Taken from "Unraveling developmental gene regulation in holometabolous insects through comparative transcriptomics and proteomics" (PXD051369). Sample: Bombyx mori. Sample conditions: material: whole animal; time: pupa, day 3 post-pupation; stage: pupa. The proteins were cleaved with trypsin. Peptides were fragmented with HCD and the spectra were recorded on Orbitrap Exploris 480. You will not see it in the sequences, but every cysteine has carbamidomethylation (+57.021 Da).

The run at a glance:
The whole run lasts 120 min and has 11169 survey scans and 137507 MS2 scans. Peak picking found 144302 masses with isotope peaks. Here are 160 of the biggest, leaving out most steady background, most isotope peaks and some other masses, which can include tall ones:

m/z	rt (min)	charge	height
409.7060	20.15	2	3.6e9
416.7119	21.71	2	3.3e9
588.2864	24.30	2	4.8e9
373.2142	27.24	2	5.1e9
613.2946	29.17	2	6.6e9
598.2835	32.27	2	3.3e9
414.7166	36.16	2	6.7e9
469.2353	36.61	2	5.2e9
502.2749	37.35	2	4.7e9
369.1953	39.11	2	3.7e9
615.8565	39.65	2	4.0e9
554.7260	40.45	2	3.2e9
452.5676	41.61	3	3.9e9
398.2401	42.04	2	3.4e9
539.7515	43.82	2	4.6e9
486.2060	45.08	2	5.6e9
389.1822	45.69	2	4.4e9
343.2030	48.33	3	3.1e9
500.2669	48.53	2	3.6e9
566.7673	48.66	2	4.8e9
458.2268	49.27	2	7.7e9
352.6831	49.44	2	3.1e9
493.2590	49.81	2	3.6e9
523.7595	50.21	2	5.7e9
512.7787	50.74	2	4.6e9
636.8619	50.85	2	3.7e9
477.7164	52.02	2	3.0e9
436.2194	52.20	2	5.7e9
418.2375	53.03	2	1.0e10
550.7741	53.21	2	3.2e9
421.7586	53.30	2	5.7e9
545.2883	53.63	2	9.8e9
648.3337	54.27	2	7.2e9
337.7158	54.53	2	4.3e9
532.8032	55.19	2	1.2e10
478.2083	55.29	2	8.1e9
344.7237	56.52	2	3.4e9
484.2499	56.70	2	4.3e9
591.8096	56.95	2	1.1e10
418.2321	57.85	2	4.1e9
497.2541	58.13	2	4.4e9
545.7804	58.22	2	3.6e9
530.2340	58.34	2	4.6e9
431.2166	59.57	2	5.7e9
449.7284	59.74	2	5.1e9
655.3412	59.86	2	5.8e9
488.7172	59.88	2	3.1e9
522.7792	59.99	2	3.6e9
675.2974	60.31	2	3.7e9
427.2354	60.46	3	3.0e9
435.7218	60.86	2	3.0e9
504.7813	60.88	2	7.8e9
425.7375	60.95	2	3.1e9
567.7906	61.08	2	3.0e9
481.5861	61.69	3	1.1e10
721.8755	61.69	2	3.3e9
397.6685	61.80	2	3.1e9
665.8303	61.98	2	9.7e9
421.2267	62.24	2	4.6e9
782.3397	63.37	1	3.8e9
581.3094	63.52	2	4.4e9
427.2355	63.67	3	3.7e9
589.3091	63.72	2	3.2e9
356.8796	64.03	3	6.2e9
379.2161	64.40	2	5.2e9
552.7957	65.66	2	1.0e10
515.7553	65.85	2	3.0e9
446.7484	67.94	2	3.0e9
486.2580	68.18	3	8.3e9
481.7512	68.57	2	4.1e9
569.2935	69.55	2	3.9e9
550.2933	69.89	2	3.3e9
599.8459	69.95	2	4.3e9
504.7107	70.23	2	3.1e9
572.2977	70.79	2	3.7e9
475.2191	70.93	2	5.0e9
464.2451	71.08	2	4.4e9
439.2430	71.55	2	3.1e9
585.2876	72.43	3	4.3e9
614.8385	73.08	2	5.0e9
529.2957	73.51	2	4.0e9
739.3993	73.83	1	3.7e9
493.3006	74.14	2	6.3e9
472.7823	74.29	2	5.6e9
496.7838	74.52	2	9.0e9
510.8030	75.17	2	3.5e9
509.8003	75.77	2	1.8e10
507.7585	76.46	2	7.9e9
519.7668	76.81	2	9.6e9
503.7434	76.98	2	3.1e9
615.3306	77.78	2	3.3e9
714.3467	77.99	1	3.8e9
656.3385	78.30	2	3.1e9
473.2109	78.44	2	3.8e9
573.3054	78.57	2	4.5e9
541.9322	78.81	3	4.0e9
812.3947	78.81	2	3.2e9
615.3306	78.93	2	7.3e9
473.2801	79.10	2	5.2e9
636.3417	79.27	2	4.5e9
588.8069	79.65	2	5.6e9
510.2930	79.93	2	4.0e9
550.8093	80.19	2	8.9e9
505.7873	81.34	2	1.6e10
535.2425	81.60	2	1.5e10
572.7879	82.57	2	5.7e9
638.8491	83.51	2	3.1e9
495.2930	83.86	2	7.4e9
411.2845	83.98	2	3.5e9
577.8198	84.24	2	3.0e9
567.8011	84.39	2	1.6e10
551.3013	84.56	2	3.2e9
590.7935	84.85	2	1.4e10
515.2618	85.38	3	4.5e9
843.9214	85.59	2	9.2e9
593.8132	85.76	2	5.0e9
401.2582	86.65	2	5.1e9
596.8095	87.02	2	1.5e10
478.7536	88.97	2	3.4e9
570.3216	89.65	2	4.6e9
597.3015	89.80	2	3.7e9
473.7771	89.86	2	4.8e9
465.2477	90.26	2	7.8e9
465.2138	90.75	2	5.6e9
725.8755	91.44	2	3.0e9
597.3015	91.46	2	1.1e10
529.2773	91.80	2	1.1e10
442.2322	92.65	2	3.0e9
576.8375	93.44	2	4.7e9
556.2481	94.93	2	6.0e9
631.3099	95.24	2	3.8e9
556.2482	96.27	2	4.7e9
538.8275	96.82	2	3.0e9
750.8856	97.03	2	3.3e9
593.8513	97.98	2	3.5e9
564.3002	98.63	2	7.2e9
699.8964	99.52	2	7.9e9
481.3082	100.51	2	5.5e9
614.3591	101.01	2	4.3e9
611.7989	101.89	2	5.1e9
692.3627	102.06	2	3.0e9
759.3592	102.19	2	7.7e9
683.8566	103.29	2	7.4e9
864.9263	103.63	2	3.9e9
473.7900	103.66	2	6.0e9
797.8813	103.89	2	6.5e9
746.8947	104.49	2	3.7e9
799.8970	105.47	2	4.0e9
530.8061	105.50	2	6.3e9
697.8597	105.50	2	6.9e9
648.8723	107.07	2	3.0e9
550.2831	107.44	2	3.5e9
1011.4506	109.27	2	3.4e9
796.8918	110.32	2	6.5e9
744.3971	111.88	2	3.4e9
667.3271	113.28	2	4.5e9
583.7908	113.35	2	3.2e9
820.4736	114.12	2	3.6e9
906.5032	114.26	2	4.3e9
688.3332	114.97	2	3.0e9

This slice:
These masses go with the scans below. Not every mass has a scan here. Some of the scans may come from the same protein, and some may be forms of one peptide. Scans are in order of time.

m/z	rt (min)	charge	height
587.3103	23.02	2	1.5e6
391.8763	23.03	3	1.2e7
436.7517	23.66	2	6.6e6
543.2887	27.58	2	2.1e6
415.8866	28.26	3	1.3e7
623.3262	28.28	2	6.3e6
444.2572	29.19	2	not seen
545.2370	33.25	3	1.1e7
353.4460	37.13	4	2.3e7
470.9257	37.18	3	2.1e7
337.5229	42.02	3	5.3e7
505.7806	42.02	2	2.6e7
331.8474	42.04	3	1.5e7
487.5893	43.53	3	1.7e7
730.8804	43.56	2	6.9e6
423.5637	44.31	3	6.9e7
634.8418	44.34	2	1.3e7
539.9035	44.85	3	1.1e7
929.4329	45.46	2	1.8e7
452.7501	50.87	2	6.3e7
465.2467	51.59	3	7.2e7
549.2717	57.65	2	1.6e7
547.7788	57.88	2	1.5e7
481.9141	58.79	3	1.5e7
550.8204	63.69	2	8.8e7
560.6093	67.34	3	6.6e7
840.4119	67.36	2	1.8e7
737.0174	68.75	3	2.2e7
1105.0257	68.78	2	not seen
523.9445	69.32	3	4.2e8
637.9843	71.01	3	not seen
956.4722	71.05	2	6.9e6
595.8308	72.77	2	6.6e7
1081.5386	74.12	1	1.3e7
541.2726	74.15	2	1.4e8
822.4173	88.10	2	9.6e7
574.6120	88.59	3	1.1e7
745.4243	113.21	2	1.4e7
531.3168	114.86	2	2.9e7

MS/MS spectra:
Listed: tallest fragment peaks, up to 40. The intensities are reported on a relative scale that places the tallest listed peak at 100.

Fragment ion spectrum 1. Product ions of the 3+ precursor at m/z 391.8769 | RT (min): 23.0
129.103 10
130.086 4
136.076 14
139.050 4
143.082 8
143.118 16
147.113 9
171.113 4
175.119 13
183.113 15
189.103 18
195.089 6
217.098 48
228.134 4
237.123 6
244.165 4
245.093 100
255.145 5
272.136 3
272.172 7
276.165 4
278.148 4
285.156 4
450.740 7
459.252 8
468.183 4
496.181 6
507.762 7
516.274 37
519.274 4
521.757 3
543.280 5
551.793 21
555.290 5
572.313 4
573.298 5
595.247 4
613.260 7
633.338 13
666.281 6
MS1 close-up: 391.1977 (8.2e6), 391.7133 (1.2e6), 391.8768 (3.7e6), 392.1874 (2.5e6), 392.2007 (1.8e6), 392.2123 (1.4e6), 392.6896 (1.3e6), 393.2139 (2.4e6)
Peak annotations:
175.12  y1 +R
272.17  y2 +P
633.34  y5 +PYT
459.25  y7^2 +QR
516.27  y8^2 +N
551.79  y9^2 +A
143.08  b2 +AA
255.15  y2-NH3
450.74  y7-NH3^2
507.76  y8-NH3^2
543.28  y9-NH3^2
136.08  immonium Y
Peptide matches: {"AANQRPYTPR": 0.99}
From: Spectrin beta chain (A0A8R2R021)

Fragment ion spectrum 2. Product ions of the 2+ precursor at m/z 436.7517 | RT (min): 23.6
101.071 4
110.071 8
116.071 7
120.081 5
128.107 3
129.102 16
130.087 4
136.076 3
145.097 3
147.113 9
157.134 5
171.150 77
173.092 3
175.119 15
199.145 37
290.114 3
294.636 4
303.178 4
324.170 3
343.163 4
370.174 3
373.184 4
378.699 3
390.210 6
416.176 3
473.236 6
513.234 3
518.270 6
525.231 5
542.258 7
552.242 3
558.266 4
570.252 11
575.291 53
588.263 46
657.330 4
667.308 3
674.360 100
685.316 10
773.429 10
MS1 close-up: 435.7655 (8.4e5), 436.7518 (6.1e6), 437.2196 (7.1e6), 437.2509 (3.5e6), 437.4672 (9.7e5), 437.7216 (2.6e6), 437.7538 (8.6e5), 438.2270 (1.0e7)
Peak annotations:
175.12  y1 +R
303.18  y2 +Q
390.21  y3 +S
518.27  y4 +Q
575.29  y5 +G
674.36  y6 +V
773.43  y7 +V
199.15  b2 +VV
373.18  y3-NH3
558.27  y5-NH3
657.33  y6-NH3
171.15  a2
101.07  immonium Q
Peptide matches: {"VVVGQSQR": 0.99}
From: Spectrin beta chain (A0A8R2R021)

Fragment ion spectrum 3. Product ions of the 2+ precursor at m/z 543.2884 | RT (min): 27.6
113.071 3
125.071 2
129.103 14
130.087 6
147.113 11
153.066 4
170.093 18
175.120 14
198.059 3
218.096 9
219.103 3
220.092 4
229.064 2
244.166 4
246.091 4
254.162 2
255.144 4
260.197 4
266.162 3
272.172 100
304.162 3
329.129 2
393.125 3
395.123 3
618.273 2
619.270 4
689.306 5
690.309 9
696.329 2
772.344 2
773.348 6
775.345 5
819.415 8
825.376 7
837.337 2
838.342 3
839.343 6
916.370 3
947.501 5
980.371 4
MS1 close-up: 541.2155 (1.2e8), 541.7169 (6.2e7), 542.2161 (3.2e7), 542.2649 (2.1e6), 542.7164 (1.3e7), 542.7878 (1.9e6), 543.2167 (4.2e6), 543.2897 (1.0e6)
Peak annotations:
147.11  y1 +K
260.20  y2 +L
819.42  y7
947.50  y8 +K
266.16  b2 +HK
696.33  b6
825.38  b7 +E
129.10  y1-H2O
130.09  y1-NH3
Peptide matches: {"HKDVTDELK selected as M+1": 0.99}
From: Spectrin beta chain (A0A8R2R021)

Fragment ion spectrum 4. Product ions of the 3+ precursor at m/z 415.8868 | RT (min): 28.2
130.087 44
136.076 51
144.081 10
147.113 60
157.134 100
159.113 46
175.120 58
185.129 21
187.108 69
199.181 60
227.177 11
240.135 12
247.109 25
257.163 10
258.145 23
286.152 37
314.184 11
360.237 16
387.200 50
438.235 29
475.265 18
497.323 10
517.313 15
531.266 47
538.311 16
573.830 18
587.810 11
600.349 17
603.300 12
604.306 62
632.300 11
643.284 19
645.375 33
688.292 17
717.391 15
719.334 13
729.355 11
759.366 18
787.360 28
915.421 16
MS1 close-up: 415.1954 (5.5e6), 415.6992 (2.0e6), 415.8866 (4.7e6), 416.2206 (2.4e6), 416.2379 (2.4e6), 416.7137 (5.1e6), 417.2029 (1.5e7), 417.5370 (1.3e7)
Peak annotations:
147.11  y1 +K
438.24  y7^2
531.27  y9^2 +AD
587.81  y10^2 +L
185.13  b2 +AL
130.09  y1-NH3
257.16  y2-H2O
258.15  y2-NH3
157.13  a2
Peptide matches: {"ALADERESVQK": 0.90}
From: Spectrin beta chain (A0A8R2R021)

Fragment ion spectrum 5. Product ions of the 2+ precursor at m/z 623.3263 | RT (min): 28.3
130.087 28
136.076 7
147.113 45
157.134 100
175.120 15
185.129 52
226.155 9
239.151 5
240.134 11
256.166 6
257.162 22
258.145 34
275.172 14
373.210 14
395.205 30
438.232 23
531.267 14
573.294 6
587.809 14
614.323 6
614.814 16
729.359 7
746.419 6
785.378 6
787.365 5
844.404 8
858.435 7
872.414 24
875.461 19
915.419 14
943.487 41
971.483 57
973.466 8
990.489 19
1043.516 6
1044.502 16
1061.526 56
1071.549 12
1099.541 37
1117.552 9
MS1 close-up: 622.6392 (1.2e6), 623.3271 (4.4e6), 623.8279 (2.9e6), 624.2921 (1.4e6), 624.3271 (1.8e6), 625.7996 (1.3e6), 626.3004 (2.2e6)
The same neutral mass as scan 4, at another charge and at about the same time. Shared peaks include that scan's b2, y1, y7^2, y9^2 and y10^2.
Peak annotations:
147.11  y1 +K
275.17  y2 +Q
746.42  y6
875.46  y7 +E
438.23  y7^2
990.49  y8 +D
1061.53  y9 +A
531.27  y9^2
587.81  y10^2 +L
185.13  b2 +AL
256.17  b3 +A
785.38  b7
872.41  b8 +S
971.48  b9 +V
1099.54  b10 +Q
130.09  y1-NH3
257.16  y2-H2O
258.15  y2-NH3
573.29  y5-NH3
858.44  y7-NH3
973.47  y8-NH3
1043.52  y9-H2O
1044.50  y9-NH3
157.13  a2
943.49  a9
1071.55  a10
614.32  p-H2O^2
614.81  p-NH3^2
Peptide matches: {"ALADERESVQK": 0.99}
From: Spectrin beta chain (A0A8R2R021)

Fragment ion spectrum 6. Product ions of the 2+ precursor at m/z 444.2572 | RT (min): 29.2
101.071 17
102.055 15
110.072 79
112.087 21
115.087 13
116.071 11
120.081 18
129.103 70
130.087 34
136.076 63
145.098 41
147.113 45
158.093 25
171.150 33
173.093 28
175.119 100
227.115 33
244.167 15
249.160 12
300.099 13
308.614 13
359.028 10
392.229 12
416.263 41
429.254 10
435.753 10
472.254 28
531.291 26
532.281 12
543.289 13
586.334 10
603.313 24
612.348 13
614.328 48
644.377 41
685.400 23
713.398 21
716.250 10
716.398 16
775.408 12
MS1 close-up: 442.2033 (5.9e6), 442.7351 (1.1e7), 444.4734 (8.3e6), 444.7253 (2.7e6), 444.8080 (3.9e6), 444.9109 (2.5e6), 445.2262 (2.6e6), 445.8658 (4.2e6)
Peak annotations:
175.12  y1 +R
416.26  y4 +AAV
531.29  y5 +D
644.38  y6 +L
472.25  b4
543.29  b5 +A
614.33  b6 +A
713.40  b7 +V
158.09  y1-NH3
392.23  y7-NH3^2
227.12  b2-NH3
586.33  a6
685.40  a7
112.09  immonium R-NH3
Peptide matches: {"SRLDAAVR": 0.99}
From: Spectrin beta chain (A0A8R2R021)

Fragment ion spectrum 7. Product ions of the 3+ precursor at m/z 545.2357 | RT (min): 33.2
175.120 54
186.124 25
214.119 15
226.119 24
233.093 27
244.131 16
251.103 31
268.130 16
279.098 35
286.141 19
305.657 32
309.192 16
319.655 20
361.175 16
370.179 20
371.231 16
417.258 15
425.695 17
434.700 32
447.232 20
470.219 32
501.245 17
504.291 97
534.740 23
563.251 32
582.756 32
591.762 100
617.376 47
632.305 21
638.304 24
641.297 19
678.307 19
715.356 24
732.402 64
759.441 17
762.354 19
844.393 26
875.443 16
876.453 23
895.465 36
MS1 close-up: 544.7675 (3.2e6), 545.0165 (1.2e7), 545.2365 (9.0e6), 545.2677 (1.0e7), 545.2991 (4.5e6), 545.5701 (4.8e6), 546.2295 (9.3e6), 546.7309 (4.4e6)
Peak annotations:
175.12  y1 +R
447.23  y4 +NAS
678.31  y12^2
279.10  b2 +YD
501.25  y5-NH3
844.39  y8-CH4SO
251.10  a2
Peptide matches: {"YDGFDKEM[Oxidation]NANASR": 0.90}
From: Spectrin beta chain (A0A8R2R021)
Probable co-eluting peptide: GTRGEHTEAEGGVYDISNKR, 4+, precursor 544.77. Ions: y3 417.26, y4 504.29, y5 617.38, b6 638.30, y6 732.40, y7 895.47

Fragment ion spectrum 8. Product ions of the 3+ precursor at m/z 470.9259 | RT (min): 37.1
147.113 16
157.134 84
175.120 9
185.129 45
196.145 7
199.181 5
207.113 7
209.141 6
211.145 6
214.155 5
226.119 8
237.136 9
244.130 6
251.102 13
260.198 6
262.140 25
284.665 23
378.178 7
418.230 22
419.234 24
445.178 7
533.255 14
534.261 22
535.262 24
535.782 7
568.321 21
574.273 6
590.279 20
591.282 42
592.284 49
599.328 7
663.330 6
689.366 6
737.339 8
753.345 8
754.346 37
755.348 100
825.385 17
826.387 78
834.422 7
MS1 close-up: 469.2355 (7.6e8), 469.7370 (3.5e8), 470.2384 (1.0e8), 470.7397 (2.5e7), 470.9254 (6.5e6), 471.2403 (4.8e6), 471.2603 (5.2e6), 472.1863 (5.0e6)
Peak annotations:
175.12  y1 +R
568.32  y5
284.67  y5^2
834.42  y7 +EH
535.78  y9^2 +HV
689.37  b6-NH3
214.16  a2
Peptide matches: {"QLVHVEHPQAPR": 0.90}
From: Spectrin beta chain (A0A8R2R021)

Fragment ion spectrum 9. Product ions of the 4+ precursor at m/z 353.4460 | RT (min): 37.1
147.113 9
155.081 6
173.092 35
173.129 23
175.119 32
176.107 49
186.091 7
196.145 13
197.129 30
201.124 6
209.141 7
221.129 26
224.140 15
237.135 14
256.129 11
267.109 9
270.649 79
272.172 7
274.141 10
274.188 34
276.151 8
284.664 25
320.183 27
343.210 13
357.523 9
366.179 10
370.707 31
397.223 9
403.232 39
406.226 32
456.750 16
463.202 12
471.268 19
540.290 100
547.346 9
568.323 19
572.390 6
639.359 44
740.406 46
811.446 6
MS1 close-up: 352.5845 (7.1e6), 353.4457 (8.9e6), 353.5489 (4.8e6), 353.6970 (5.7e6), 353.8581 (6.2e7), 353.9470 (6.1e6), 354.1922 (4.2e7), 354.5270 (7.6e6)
Same neutral mass as scan 8, in a different charge state and at about the same time. Shared peaks include that scan's y1, y5 and y5^2.
Peak annotations:
175.12  y1 +R
272.17  y2 +P
343.21  y3 +A
471.27  y4 +Q
568.32  y5 +P
284.66  y5^2
357.52  y9^3
276.15  y5-NH3^2
224.14  b2-H2O
Peptide matches: {"QLVHVEHPQAPR": 0.99}
From: Spectrin beta chain (A0A8R2R021)
Probable co-eluting peptide: FTATVHEVR, 3+, precursor 353.86. Ions: y2 274.19, y3 403.23, y4 540.29, y5 639.36, y6 740.41, y7 811.45

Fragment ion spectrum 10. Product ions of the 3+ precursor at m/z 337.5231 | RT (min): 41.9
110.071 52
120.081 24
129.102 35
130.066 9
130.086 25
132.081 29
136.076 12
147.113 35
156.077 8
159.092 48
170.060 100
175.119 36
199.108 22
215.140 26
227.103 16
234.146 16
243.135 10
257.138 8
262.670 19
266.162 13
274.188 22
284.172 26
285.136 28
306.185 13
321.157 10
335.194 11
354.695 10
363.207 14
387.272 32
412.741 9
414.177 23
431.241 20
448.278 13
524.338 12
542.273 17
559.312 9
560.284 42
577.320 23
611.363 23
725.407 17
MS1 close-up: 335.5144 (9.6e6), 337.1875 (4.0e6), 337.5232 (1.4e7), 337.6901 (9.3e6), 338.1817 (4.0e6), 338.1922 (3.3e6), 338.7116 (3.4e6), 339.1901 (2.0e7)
Peak annotations:
175.12  y1 +R
274.19  y2 +V
387.27  y3 +L
262.67  y4^2 +H
611.36  y5 +S
306.19  y5^2
725.41  y6 +N
363.21  y6^2
412.74  y7^2 +V
354.70  y6-NH3^2
110.07  immonium H
159.09  immonium W
Peptide matches: {"WVNSHLVR": 0.99}
From: Spectrin beta chain (A0A8R2R021)

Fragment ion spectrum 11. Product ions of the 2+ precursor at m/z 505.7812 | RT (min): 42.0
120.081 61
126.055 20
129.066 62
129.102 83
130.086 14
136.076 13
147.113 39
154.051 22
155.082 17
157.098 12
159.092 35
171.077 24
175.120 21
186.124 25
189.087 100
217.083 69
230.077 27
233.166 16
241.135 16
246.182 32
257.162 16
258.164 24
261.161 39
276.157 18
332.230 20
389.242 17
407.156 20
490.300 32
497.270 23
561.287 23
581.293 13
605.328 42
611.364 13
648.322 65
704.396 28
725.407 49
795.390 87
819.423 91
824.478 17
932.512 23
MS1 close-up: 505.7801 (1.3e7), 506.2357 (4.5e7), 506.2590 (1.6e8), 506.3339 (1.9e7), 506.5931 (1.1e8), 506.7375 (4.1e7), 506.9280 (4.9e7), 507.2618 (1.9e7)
Same neutral mass as scan 10, in a different charge state and at about the same time. The peaks in common include that scan's y1, y5 and y6.
Peak annotations:
175.12  y1 +R
611.36  y5
725.41  y6 +N
824.48  y7 +V
257.16  y2-NH3
819.42  b7-NH3
258.16  a2
497.27  p-NH3^2
159.09  immonium W
Peptide matches: {"WVNSHLVR": 0.95}
From: Spectrin beta chain (A0A8R2R021)

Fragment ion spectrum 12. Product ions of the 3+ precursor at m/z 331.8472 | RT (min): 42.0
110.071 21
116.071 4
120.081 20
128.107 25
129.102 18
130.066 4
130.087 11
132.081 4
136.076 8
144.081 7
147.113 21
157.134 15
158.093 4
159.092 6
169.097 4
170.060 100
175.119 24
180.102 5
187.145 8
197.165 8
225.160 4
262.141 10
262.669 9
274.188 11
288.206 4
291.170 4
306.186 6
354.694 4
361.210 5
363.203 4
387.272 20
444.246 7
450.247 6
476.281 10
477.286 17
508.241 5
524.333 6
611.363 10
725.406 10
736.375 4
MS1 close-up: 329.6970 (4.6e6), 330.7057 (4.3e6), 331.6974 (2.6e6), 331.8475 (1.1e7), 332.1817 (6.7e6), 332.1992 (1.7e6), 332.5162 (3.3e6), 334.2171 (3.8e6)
Peak annotations: none
Peptide matches: no confident match

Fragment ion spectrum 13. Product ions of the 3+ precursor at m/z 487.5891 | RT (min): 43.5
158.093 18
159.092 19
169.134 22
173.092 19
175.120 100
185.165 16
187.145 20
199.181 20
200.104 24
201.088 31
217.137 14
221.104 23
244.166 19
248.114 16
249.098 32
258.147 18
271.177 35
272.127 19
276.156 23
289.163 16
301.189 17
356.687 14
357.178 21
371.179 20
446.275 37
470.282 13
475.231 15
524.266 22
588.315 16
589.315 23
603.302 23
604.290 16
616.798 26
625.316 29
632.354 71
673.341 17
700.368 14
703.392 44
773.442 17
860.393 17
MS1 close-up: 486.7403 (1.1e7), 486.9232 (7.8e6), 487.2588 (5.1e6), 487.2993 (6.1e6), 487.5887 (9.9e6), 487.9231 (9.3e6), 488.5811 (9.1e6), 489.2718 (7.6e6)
Peak annotations:
175.12  y1 +R
446.28  y4 +SAL
632.35  y5 +W
703.39  y6 +A
158.09  y1-NH3
271.18  y2-NH3
589.32  y10-H2O^2
248.11  b2-H2O
249.10  b2-NH3
603.30  b5-H2O
604.29  b5-NH3
371.18  b6-NH3^2
159.09  immonium W
Peptide matches: {"QHQLNHAWSALR": 0.90}
From: Spectrin beta chain (A0A8R2R021)

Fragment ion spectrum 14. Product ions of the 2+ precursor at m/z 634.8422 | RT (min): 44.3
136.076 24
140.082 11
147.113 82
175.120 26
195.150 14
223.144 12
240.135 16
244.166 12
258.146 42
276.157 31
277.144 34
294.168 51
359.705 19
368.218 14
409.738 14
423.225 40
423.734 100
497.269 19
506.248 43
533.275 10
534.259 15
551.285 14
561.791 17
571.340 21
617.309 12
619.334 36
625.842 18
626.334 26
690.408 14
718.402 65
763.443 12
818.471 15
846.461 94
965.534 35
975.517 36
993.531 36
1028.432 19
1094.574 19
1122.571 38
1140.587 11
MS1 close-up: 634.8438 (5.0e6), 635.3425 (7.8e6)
Peak annotations:
147.11  y1 +K
276.16  y2 +E
423.23  y3 +F
551.29  y4 +Q
763.44  y6 +LV
975.52  y8 +PD
294.17  b2 +HR
506.25  b4 +PD
619.33  b5 +L
718.40  b6 +V
359.71  b6^2
846.46  b7 +Q
423.73  b7^2
993.53  b8 +F
497.27  b8^2
1122.57  b9 +E
561.79  b9^2
258.15  y2-H2O
533.28  y4-H2O
534.26  y4-NH3
277.14  b2-NH3
690.41  a6
818.47  a7
965.53  a8
1094.57  a9
625.84  p-H2O^2
626.33  p-NH3^2
Peptide matches: {"HRPDLVQFEK": 0.99}
From: Spectrin beta chain (A0A8R2R021)

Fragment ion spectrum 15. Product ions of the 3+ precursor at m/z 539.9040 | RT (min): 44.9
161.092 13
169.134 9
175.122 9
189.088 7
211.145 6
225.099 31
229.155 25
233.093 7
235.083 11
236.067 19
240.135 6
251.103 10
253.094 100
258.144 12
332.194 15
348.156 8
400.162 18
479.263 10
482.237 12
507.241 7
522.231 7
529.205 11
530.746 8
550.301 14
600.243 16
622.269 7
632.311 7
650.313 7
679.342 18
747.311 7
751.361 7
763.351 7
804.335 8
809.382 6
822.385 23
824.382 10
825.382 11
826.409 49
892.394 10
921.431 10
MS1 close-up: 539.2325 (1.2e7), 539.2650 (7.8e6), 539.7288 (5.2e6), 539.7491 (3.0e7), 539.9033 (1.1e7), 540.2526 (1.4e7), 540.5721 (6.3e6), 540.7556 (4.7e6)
Peak annotations:
175.12  y1 +R
632.31  y6
763.35  y7 +M
892.39  y8 +E
251.10  a2
Peptide matches: {"YDGFDKEMNANASR": 0.90}
From: Spectrin beta chain (A0A8R2R021)
Probable co-eluting peptide: DHFEAFGQK, 2+, precursor 539.75. Ions: b2 253.09, y3 332.19, b3 400.16, y4 479.26, b4 529.21, y5 550.30, b5 600.24, y6 679.34, b6 747.31, b7 804.34, y7 826.41

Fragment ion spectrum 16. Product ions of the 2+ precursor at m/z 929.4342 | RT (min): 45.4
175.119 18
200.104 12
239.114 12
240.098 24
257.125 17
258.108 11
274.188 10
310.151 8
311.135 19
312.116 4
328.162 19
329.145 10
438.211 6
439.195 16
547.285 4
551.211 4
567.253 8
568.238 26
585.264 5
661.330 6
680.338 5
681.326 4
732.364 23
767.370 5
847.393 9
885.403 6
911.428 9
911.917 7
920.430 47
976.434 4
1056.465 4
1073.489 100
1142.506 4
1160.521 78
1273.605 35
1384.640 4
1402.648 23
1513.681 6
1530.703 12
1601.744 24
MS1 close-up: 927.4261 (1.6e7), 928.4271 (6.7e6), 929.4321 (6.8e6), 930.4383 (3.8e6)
Peak annotations:
175.12  y1 +R
274.19  y2 +V
547.29  y5 +SGE
661.33  y6 +N
732.36  y7 +A
847.39  y8 +D
976.43  y9 +E
1073.49  y10 +P
1160.52  y11 +S
1273.61  y12 +L
1402.65  y13 +E
1530.70  y14 +Q
1601.74  y15 +A
257.13  b2 +QQ
328.16  b3 +A
585.26  b5 +QE
1056.47  y10-NH3
1142.51  y11-H2O
1384.64  y13-H2O
1513.68  y14-NH3
239.11  b2-H2O
240.10  b2-NH3
310.15  b3-H2O
311.14  b3-NH3
438.21  b4-H2O
439.20  b4-NH3
567.25  b5-H2O
568.24  b5-NH3
680.34  b6-H2O
681.33  b6-NH3
767.37  b7-H2O
920.43  p-H2O^2
200.10  QA internal
258.11  QE internal
329.15  AQE internal
Peptide matches: {"QQAQELSPEDANSGEVR": 0.99}
From: Spectrin beta chain (A0A8R2R021)

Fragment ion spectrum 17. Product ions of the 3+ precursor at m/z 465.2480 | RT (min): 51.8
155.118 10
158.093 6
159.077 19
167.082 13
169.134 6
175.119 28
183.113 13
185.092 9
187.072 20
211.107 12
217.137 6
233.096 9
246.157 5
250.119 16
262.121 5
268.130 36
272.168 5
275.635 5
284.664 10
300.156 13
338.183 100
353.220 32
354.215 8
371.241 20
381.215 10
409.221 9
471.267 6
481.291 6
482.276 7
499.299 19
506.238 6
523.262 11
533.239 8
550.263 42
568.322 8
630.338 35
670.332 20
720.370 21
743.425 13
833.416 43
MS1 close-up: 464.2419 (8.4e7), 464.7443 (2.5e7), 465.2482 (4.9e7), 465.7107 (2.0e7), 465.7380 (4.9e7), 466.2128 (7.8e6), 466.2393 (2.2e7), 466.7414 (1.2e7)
Compared with scan 9, this peptide measures about 17.03 Da lighter. The peaks in common include that scan's y1, y2, y4, y5 and y5^2.
Peak annotations:
175.12  y1 +R
272.17  y2 +P
471.27  y4 +QA
568.32  y5 +P
284.66  y5^2
158.09  y1-NH3
Peptide matches: {"[Gln->pyro-Glu]-QLVHVEHPQAPR": 0.90}
From: Spectrin beta chain (A0A8R2R021)

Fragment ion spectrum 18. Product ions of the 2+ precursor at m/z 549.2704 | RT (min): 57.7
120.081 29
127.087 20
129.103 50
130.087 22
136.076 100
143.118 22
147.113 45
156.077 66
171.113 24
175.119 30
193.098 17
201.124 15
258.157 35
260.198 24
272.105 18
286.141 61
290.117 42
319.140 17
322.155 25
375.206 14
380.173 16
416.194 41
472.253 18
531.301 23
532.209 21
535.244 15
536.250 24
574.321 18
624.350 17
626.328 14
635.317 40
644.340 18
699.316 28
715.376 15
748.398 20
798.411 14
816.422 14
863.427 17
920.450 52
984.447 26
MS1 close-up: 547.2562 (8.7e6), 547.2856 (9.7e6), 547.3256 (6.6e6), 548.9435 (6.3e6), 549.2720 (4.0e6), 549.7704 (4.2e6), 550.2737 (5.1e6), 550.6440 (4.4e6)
Peak annotations:
175.12  y1 +R
322.16  y2 +M[Oxidation]
536.25  y4 +VD
699.32  y5 +Y
984.45  y8 +GDL
171.11  b2 +IG
286.14  b3 +D
258.16  y2-CH4SO
472.25  y4-CH4SO
635.32  y5-CH4SO
748.40  y6-CH4SO
863.43  y7-CH4SO
920.45  y8-CH4SO
143.12  a2
136.08  immonium Y
Peptide matches: {"IGDLYVDM[Oxidation]R": 0.99}
From: Spectrin beta chain (A0A8R2R021)
Probable co-eluting peptide: RDLASTATYLHPYH, 3+, precursor 548.94. Ions: y1 156.08, y2 319.14, y3 416.19, b6 644.34, b7 715.38, b8 816.42

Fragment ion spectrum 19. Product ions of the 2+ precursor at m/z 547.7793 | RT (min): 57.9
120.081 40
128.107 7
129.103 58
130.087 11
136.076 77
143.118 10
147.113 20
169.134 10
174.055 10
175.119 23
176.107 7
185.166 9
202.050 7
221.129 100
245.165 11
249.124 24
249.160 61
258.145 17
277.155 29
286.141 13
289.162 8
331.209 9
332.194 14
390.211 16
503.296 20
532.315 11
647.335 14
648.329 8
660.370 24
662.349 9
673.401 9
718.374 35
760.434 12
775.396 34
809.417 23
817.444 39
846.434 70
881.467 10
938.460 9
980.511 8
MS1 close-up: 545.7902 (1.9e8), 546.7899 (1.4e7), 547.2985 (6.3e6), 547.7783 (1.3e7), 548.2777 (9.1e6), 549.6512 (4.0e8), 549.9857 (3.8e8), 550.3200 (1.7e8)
Peak annotations:
175.12  y1 +R
331.21  y3 +GV
660.37  y6 +SLE
775.40  y7 +N[Deamidated]
846.43  y8 +A
249.12  b2 +TF
221.13  a2
286.14  EGV internal
120.08  immonium F
Peptide matches: {"TFAN[Deamidated]SLEGVR": 0.99}
From: Spectrin beta chain (A0A8R2R021)

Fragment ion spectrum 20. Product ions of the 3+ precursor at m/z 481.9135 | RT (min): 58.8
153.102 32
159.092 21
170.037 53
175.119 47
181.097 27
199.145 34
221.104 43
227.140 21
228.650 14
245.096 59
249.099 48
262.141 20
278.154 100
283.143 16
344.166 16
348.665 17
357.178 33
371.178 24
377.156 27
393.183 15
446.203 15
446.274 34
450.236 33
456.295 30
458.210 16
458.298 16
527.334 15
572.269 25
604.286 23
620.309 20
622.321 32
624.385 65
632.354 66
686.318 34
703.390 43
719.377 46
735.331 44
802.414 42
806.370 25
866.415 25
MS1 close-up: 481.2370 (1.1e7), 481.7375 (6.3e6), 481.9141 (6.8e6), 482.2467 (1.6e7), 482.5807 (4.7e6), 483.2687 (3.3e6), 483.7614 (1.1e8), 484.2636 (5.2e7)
Relative to scan 13, this peptide measures about 17.03 Da lighter. The peaks in common include that scan's y1, y4, y5 and y6.
Peak annotations:
175.12  y1 +R
446.27  y4 +SAL
632.35  y5 +W
703.39  y6 +A
249.10  b2 +[Gln->pyro-Glu]-QH
377.16  b3 +Q
604.29  b5 +LN
371.18  b6^2 +H
221.10  a2
159.09  immonium W
Peptide matches: {"[Gln->pyro-Glu]-QHQLNHAWSALR": 0.99}
From: Spectrin beta chain (A0A8R2R021)

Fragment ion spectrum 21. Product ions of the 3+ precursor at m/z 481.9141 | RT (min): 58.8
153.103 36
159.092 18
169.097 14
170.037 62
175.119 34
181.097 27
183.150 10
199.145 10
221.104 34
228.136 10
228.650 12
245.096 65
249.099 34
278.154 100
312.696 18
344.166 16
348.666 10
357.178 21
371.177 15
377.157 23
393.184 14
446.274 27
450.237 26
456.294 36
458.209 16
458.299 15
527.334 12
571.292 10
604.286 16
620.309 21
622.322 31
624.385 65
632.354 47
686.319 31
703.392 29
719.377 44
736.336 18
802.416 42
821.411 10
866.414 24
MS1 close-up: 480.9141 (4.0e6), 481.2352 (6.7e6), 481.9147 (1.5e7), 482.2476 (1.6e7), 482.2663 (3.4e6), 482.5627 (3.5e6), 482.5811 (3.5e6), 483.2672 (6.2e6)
Same precursor as scan 20 and at about the same time. The peaks in common include that scan's b2, b3, b5, b6^2, y1, y4, y5 and y6.
Peak annotations:
175.12  y1 +R
446.27  y4 +SAL
632.35  y5 +W
703.39  y6 +A
249.10  b2 +[Gln->pyro-Glu]-QH
377.16  b3 +Q
604.29  b5 +LN
371.18  b6^2 +H
221.10  a2
159.09  immonium W
Peptide matches: {"[Gln->pyro-Glu]-QHQLNHAWSALR": 0.99}
From: Spectrin beta chain (A0A8R2R021)

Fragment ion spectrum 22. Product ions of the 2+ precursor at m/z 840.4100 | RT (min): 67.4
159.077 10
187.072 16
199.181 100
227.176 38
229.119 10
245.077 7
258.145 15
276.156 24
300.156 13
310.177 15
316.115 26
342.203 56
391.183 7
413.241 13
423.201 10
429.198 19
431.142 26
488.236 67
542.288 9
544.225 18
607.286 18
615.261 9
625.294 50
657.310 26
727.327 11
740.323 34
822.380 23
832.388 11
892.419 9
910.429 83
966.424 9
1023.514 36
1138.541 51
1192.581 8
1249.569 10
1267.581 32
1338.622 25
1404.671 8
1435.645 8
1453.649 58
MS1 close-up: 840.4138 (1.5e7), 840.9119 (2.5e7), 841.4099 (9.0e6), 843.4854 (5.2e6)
Peak annotations:
276.16  y2 +EK
391.18  y3 +D
488.24  y4 +P
625.29  y5 +H
740.32  y6 +D
910.43  y8 +AV
1023.51  y9 +I
1138.54  y10 +D
1267.58  y11 +E
1338.62  y12 +A
1453.65  y13 +D
727.33  y13^2
227.18  b2 +LL
342.20  b3 +D
413.24  b4 +A
542.29  b5 +E
657.31  b6 +D
1192.58  b11
1404.67  b13 +PD
258.15  y2-H2O
607.29  y5-H2O
892.42  y8-H2O
1249.57  y11-H2O
1435.65  y13-H2O
199.18  a2
159.08  DA-CO internal
187.07  DA internal
229.12  LD internal
245.08  ED internal
300.16  LDA internal
316.12  DAE internal
423.20  AVDH internal
429.20  LDAE internal
431.14  DAED internal
Peptide matches: {"LLDAEDIAVDHPDEK": 0.99}
From: Spectrin beta chain (A0A8R2R021)

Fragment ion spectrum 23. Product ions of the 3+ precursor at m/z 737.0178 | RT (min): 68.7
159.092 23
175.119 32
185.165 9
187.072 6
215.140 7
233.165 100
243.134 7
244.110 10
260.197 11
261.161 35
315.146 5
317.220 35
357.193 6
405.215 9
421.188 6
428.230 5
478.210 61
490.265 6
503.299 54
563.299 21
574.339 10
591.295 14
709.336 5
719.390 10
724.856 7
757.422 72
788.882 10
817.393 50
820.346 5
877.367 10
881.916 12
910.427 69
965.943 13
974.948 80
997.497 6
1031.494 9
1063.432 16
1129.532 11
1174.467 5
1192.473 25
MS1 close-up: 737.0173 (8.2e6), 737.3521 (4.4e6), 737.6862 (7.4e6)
Peak annotations:
175.12  y1 +R
490.27  y4 +TVD
757.42  y7 +PAV
1129.53  y10 +PCD
724.86  y12^2 +YR
788.88  y14^2 +GA
817.39  y15^2 +G
881.92  y16^2 +E
910.43  y17^2 +G
974.95  y18^2 +E
1031.49  y19^2 +L
261.16  b2 +FL
965.94  y18-H2O^2
233.17  a2
187.07  EG internal
215.14  LE-CO internal
243.13  LE internal
Peptide matches: {"FLEGEGGAYRPCDPAVTVDR": 0.99}
From: Spectrin beta chain (A0A8R2R021)

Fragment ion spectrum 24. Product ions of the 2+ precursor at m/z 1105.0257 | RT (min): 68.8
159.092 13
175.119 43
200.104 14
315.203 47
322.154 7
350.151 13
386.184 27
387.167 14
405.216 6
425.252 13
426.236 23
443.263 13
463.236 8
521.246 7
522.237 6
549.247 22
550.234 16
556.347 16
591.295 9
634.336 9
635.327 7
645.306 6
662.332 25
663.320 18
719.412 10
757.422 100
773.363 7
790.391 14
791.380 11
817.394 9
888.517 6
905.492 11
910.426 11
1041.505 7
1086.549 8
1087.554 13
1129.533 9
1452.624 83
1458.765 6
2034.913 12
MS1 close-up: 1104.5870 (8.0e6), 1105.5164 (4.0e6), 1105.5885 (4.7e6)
Same neutral mass as scan 23, in a different charge state and at about the same time. Recurring here: scan 23's y1, y7, y10, y15^2 and y17^2.
Peak annotations:
175.12  y1 +R
757.42  y7
1129.53  y10 +PCD
817.39  y15^2
910.43  y17^2 +GE
1452.62  b13
2034.91  b19
Peptide matches: {"FLEGEGGAYRPCDPAVTVDR": 0.90}
From: Spectrin beta chain (A0A8R2R021)

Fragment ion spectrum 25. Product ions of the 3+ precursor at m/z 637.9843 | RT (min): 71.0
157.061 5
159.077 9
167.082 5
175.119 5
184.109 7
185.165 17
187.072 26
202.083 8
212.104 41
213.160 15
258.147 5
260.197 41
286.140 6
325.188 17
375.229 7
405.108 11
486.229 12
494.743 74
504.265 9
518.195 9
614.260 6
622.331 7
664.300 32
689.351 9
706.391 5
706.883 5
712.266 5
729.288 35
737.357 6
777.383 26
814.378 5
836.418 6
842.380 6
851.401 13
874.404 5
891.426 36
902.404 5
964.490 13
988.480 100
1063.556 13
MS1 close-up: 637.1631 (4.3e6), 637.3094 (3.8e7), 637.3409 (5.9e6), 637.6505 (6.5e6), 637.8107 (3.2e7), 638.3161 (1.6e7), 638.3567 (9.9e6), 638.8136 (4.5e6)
Peak annotations:
689.35  y6
836.42  y7 +F
202.08  b2 +SN
664.30  b6
777.38  b7 +L
891.43  b8 +N
258.15  y2-H2O
874.40  b8-NH3
Peptide matches: {"SNPIHN[Deamidated]LNNAFNVAEEK": 0.55, "SN[Deamidated]PIHNLNNAFNVAEEK": 0.10, "none of these": 0.35}
From: Spectrin beta chain (A0A8R2R021), if the peptide is right

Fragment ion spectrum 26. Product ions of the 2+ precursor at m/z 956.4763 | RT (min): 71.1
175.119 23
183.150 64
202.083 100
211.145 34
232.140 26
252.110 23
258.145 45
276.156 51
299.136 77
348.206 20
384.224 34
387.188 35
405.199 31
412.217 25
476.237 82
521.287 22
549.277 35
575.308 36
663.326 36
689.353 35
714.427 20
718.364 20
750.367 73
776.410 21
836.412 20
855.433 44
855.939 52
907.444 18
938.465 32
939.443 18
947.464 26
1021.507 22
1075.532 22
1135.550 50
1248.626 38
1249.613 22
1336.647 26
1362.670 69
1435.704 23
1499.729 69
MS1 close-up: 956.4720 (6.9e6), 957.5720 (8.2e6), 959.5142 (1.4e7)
Peak annotations:
276.16  y2 +EK
405.20  y3 +E
476.24  y4 +A
575.31  y5 +V
689.35  y6 +N
836.41  y7 +F
907.44  y8 +A
1021.51  y9 +N
1135.55  y10 +N
1248.63  y11 +L
1362.67  y12 +N
1499.73  y13 +H
750.37  y13^2
855.43  y15^2 +PI
202.08  b2 +SN
299.14  b3 +P
412.22  b4 +I
549.28  b5 +H
663.33  b6 +N
776.41  b7 +L
1075.53  b10 +NNA
1336.65  b12 +FN
1435.70  b13 +V
718.36  b13^2
258.15  y2-H2O
387.19  y3-H2O
384.22  a4
521.29  a5
947.46  p-NH3^2
183.15  PI-CO internal
211.15  PI internal
252.11  HN internal
348.21  PIH internal
855.94  y15^2 isotope
Peptide matches: {"SNPIHNLNNAFNVAEEK selected as M+1": 0.99}
From: Spectrin beta chain (A0A8R2R021)

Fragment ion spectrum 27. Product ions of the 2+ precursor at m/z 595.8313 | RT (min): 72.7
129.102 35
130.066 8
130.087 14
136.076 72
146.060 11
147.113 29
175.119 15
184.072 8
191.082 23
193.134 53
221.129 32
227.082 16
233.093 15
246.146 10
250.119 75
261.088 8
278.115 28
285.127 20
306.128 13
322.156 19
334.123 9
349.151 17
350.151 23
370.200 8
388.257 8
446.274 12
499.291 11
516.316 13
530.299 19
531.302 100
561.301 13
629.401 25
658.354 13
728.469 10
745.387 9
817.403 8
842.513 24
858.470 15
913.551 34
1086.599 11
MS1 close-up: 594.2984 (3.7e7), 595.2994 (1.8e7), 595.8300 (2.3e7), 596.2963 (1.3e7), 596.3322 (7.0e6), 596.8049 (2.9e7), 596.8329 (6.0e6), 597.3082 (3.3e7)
Peak annotations:
147.11  y1 +K
388.26  y3 +QL
516.32  y4 +Q
629.40  y5 +I
728.47  y6 +V
842.51  y7 +N
913.55  y8 +A
278.12  b2 +NY
349.15  b3 +A
129.10  y1-H2O
130.09  y1-NH3
499.29  y4-NH3
530.30  y9-NH3^2
261.09  b2-NH3
250.12  a2
136.08  immonium Y
Peptide matches: {"NYANVIQQLK": 0.99}
From: Spectrin beta chain (A0A8R2R021)

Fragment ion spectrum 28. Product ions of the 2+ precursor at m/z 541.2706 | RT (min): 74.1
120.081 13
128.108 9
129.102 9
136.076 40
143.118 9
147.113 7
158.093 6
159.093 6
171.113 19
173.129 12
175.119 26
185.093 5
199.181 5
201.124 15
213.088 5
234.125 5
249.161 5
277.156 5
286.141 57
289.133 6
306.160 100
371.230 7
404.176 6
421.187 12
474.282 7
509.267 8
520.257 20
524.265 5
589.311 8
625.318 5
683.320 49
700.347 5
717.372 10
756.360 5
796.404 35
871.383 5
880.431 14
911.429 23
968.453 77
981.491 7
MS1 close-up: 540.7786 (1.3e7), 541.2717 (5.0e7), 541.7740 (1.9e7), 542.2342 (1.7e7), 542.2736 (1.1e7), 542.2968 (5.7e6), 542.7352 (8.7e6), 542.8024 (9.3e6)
Relative to scan 18, this peptide measures about 16.00 Da lighter. Recurring here: scan 18's b2, b3 and y1. Shifted by that mass: scan 18's y2 to 306.16, y4 to 520.26, y5 to 683.32, y8 to 968.45.
Peak annotations:
175.12  y1 +R
306.16  y2 +M
421.19  y3 +D
520.26  y4 +V
683.32  y5 +Y
796.40  y6 +L
911.43  y7 +D
968.45  y8 +G
171.11  b2 +IG
286.14  b3 +D
158.09  y1-NH3
289.13  y2-NH3
143.12  a2
249.16  LY-CO internal
277.16  LY internal
136.08  immonium Y
Peptide matches: {"IGDLYVDMR": 0.99}
From: Spectrin beta chain (A0A8R2R021)

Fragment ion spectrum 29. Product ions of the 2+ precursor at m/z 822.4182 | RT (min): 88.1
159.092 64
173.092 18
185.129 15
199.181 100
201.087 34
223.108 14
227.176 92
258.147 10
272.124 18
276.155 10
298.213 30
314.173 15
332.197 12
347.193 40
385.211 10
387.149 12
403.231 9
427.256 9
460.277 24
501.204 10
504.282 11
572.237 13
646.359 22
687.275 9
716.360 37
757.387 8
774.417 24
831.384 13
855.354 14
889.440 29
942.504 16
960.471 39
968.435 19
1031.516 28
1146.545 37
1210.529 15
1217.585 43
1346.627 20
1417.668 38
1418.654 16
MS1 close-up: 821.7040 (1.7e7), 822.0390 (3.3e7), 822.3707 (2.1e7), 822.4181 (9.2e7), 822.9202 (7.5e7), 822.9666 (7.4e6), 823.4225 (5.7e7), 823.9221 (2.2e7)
Peak annotations:
276.16  y2 +EK
347.19  y3 +A
460.28  y4 +I
646.36  y5 +W
774.42  y6 +Q
889.44  y7 +D
960.47  y8 +A
1031.52  y9 +A
1146.55  y10 +D
1217.59  y11 +A
1346.63  y12 +E
1417.67  y13 +A
227.18  b2 +LL
298.21  b3 +A
427.26  b4 +E
258.15  y2-H2O
757.39  y6-NH3
199.18  a2
173.09  AE-CO internal
185.13  LA internal
201.09  AE internal
272.12  AEA internal
314.17  LAE internal
385.21  LAEA internal
387.15  AEAD internal
159.09  immonium W
Peptide matches: {"LLAEADAADQWIAEK": 0.99}
From: Spectrin beta chain (A0A8R2R021)
Probable co-eluting peptide: LPDDNGEGGIWVSYEDPDTAGQK, 3+, precursor 821.70. Ions: y4 403.23, y5 504.28, y7 716.36, y8 831.38, b9 855.35, b10 968.44, y11 1210.53

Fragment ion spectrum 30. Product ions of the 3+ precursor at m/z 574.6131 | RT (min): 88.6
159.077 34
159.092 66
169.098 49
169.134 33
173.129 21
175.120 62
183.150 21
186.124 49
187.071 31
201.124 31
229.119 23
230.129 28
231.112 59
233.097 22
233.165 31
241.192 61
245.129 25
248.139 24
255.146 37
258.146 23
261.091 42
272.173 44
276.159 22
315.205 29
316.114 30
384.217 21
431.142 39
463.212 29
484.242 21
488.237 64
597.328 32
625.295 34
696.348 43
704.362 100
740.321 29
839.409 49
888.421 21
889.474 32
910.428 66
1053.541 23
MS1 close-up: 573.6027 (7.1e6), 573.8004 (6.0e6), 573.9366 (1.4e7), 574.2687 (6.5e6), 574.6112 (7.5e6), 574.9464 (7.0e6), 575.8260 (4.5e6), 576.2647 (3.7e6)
Peak annotations:
276.16  y2 +EK
488.24  y4 +PD
625.30  y5 +H
740.32  y6 +D
910.43  y8 +AV
384.22  b3 +[Acetyl]-LLD
258.15  y2-H2O
241.19  a2
316.11  DAE internal
431.14  DAED internal
Peptide matches: {"[Acetyl]-LLDAEDIAVDHPDEK": 0.40, "none of these": 0.60}
From: Spectrin beta chain (A0A8R2R021), if the peptide is right

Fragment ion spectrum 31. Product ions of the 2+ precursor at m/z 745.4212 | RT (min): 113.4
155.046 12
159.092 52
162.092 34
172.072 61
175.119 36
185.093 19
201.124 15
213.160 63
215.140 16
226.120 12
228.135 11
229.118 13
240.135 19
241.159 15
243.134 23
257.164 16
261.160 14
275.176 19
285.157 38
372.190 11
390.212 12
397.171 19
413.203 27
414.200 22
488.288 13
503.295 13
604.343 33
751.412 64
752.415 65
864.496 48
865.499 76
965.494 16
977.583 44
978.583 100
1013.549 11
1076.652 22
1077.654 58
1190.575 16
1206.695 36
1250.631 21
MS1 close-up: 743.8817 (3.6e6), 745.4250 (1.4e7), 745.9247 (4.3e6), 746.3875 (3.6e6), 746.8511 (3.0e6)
Peak annotations:
175.12  y1 +R
390.21  y3 +QS
503.30  y4 +L
604.34  y5 +T
751.41  y6 +F
864.50  y7 +L
977.58  y8 +L
1076.65  y9 +V
172.07  b2 +GN
285.16  b3 +L
414.20  b4 +E
155.05  b2-NH3
397.17  b4-NH3
257.16  a3
Peptide matches: {"GNLEVLLFTLQSR": 0.99}
From: Spectrin beta chain (A0A8R2R021)

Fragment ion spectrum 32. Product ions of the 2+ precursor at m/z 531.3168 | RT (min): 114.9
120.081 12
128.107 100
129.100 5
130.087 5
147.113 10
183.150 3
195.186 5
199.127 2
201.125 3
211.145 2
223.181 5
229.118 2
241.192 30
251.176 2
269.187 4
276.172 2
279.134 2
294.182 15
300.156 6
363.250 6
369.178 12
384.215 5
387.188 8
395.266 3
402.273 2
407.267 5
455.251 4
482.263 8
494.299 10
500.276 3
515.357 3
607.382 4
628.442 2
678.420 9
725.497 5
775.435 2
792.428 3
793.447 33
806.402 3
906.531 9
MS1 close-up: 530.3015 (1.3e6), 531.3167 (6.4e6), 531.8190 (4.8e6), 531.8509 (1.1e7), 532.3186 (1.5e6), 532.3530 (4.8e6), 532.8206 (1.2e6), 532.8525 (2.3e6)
Peak annotations:
147.11  y1 +K
294.18  y2 +F
407.27  y3 +L
494.30  y4 +S
607.38  y5 +L
678.42  y6 +A
793.45  y7 +D
906.53  y8 +L
269.19  b2 +[Acetyl]-LL
384.22  b3 +D
455.25  b4 +A
130.09  y1-NH3
276.17  y2-H2O
775.44  y7-H2O
251.18  b2-H2O
128.11  a1
241.19  a2
201.13  LS internal
229.12  LD internal
300.16  LDA internal
387.19  DALS internal
120.08  immonium F
Peptide matches: {"[Acetyl]-LLDALSLFK": 0.85, "none of these": 0.15}
From: Spectrin beta chain (A0A8R2R021)

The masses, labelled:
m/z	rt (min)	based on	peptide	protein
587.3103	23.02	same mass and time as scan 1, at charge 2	AANQRPYTPR	Spectrin beta chain (A0A8R2R021)
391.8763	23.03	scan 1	AANQRPYTPR	Spectrin beta chain (A0A8R2R021)
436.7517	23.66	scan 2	VVVGQSQR	Spectrin beta chain (A0A8R2R021)
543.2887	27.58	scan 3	HKDVTDELK selected as M+1	Spectrin beta chain (A0A8R2R021)
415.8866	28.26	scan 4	ALADERESVQK	Spectrin beta chain (A0A8R2R021)
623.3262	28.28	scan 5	ALADERESVQK	Spectrin beta chain (A0A8R2R021)
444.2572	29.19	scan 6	SRLDAAVR	Spectrin beta chain (A0A8R2R021)
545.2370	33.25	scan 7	YDGFDKEM[Oxidation]NANASR	Spectrin beta chain (A0A8R2R021)
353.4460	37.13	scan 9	QLVHVEHPQAPR	Spectrin beta chain (A0A8R2R021)
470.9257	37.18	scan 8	QLVHVEHPQAPR	Spectrin beta chain (A0A8R2R021)
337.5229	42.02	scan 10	WVNSHLVR	Spectrin beta chain (A0A8R2R021)
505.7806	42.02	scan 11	WVNSHLVR	Spectrin beta chain (A0A8R2R021)
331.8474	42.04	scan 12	unknown	-
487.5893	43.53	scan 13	QHQLNHAWSALR	Spectrin beta chain (A0A8R2R021)
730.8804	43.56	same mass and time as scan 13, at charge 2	QHQLNHAWSALR	Spectrin beta chain (A0A8R2R021)
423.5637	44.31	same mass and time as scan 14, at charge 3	HRPDLVQFEK	Spectrin beta chain (A0A8R2R021)
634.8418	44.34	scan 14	HRPDLVQFEK	Spectrin beta chain (A0A8R2R021)
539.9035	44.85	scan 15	YDGFDKEMNANASR	Spectrin beta chain (A0A8R2R021)
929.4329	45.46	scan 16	QQAQELSPEDANSGEVR	Spectrin beta chain (A0A8R2R021)
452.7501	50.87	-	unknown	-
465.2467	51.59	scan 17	[Gln->pyro-Glu]-QLVHVEHPQAPR	Spectrin beta chain (A0A8R2R021)
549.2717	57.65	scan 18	IGDLYVDM[Oxidation]R	Spectrin beta chain (A0A8R2R021)
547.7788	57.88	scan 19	TFAN[Deamidated]SLEGVR	Spectrin beta chain (A0A8R2R021)
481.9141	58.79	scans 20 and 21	[Gln->pyro-Glu]-QHQLNHAWSALR	Spectrin beta chain (A0A8R2R021)
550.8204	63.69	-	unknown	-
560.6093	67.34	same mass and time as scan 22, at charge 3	LLDAEDIAVDHPDEK	Spectrin beta chain (A0A8R2R021)
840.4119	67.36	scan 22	LLDAEDIAVDHPDEK	Spectrin beta chain (A0A8R2R021)
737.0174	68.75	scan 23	FLEGEGGAYRPCDPAVTVDR	Spectrin beta chain (A0A8R2R021)
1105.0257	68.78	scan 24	FLEGEGGAYRPCDPAVTVDR	Spectrin beta chain (A0A8R2R021)
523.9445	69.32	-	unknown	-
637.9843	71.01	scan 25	SNPIHN[Deamidated]LNNAFNVAEEK (uncertain)	Spectrin beta chain (A0A8R2R021), if the peptide is right
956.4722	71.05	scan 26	SNPIHNLNNAFNVAEEK selected as M+1	Spectrin beta chain (A0A8R2R021)
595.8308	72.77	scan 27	NYANVIQQLK	Spectrin beta chain (A0A8R2R021)
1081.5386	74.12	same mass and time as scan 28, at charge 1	IGDLYVDMR	Spectrin beta chain (A0A8R2R021)
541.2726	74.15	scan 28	IGDLYVDMR	Spectrin beta chain (A0A8R2R021)
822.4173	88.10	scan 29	LLAEADAADQWIAEK	Spectrin beta chain (A0A8R2R021)
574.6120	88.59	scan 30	[Acetyl]-LLDAEDIAVDHPDEK (only a guess)	Spectrin beta chain (A0A8R2R021), if the peptide is right
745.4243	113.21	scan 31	GNLEVLLFTLQSR	Spectrin beta chain (A0A8R2R021)
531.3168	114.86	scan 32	[Acetyl]-LLDALSLFK	Spectrin beta chain (A0A8R2R021)

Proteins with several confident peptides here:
- Scans 1, 2, 3, 4, 5, 6, 7, 8, 9, 10, 11, 13, 14, 15, 16, 17, 18, 19, 20, 21, 22, 23, 24, 26, 27, 28, 29, 31 and 32: 20 peptides of Spectrin beta chain (A0A8R2R021). These scans cover residues 43-53, 59-66, 71-79, 211-220, 224-240, 246-260, 325-334, 356-368, 371-380, 582-609, 735-742, 783-818, 842-865, 888-901, 911-922 and 927-938 of its 2403 residues. Scans 25 and 30 may belong here too.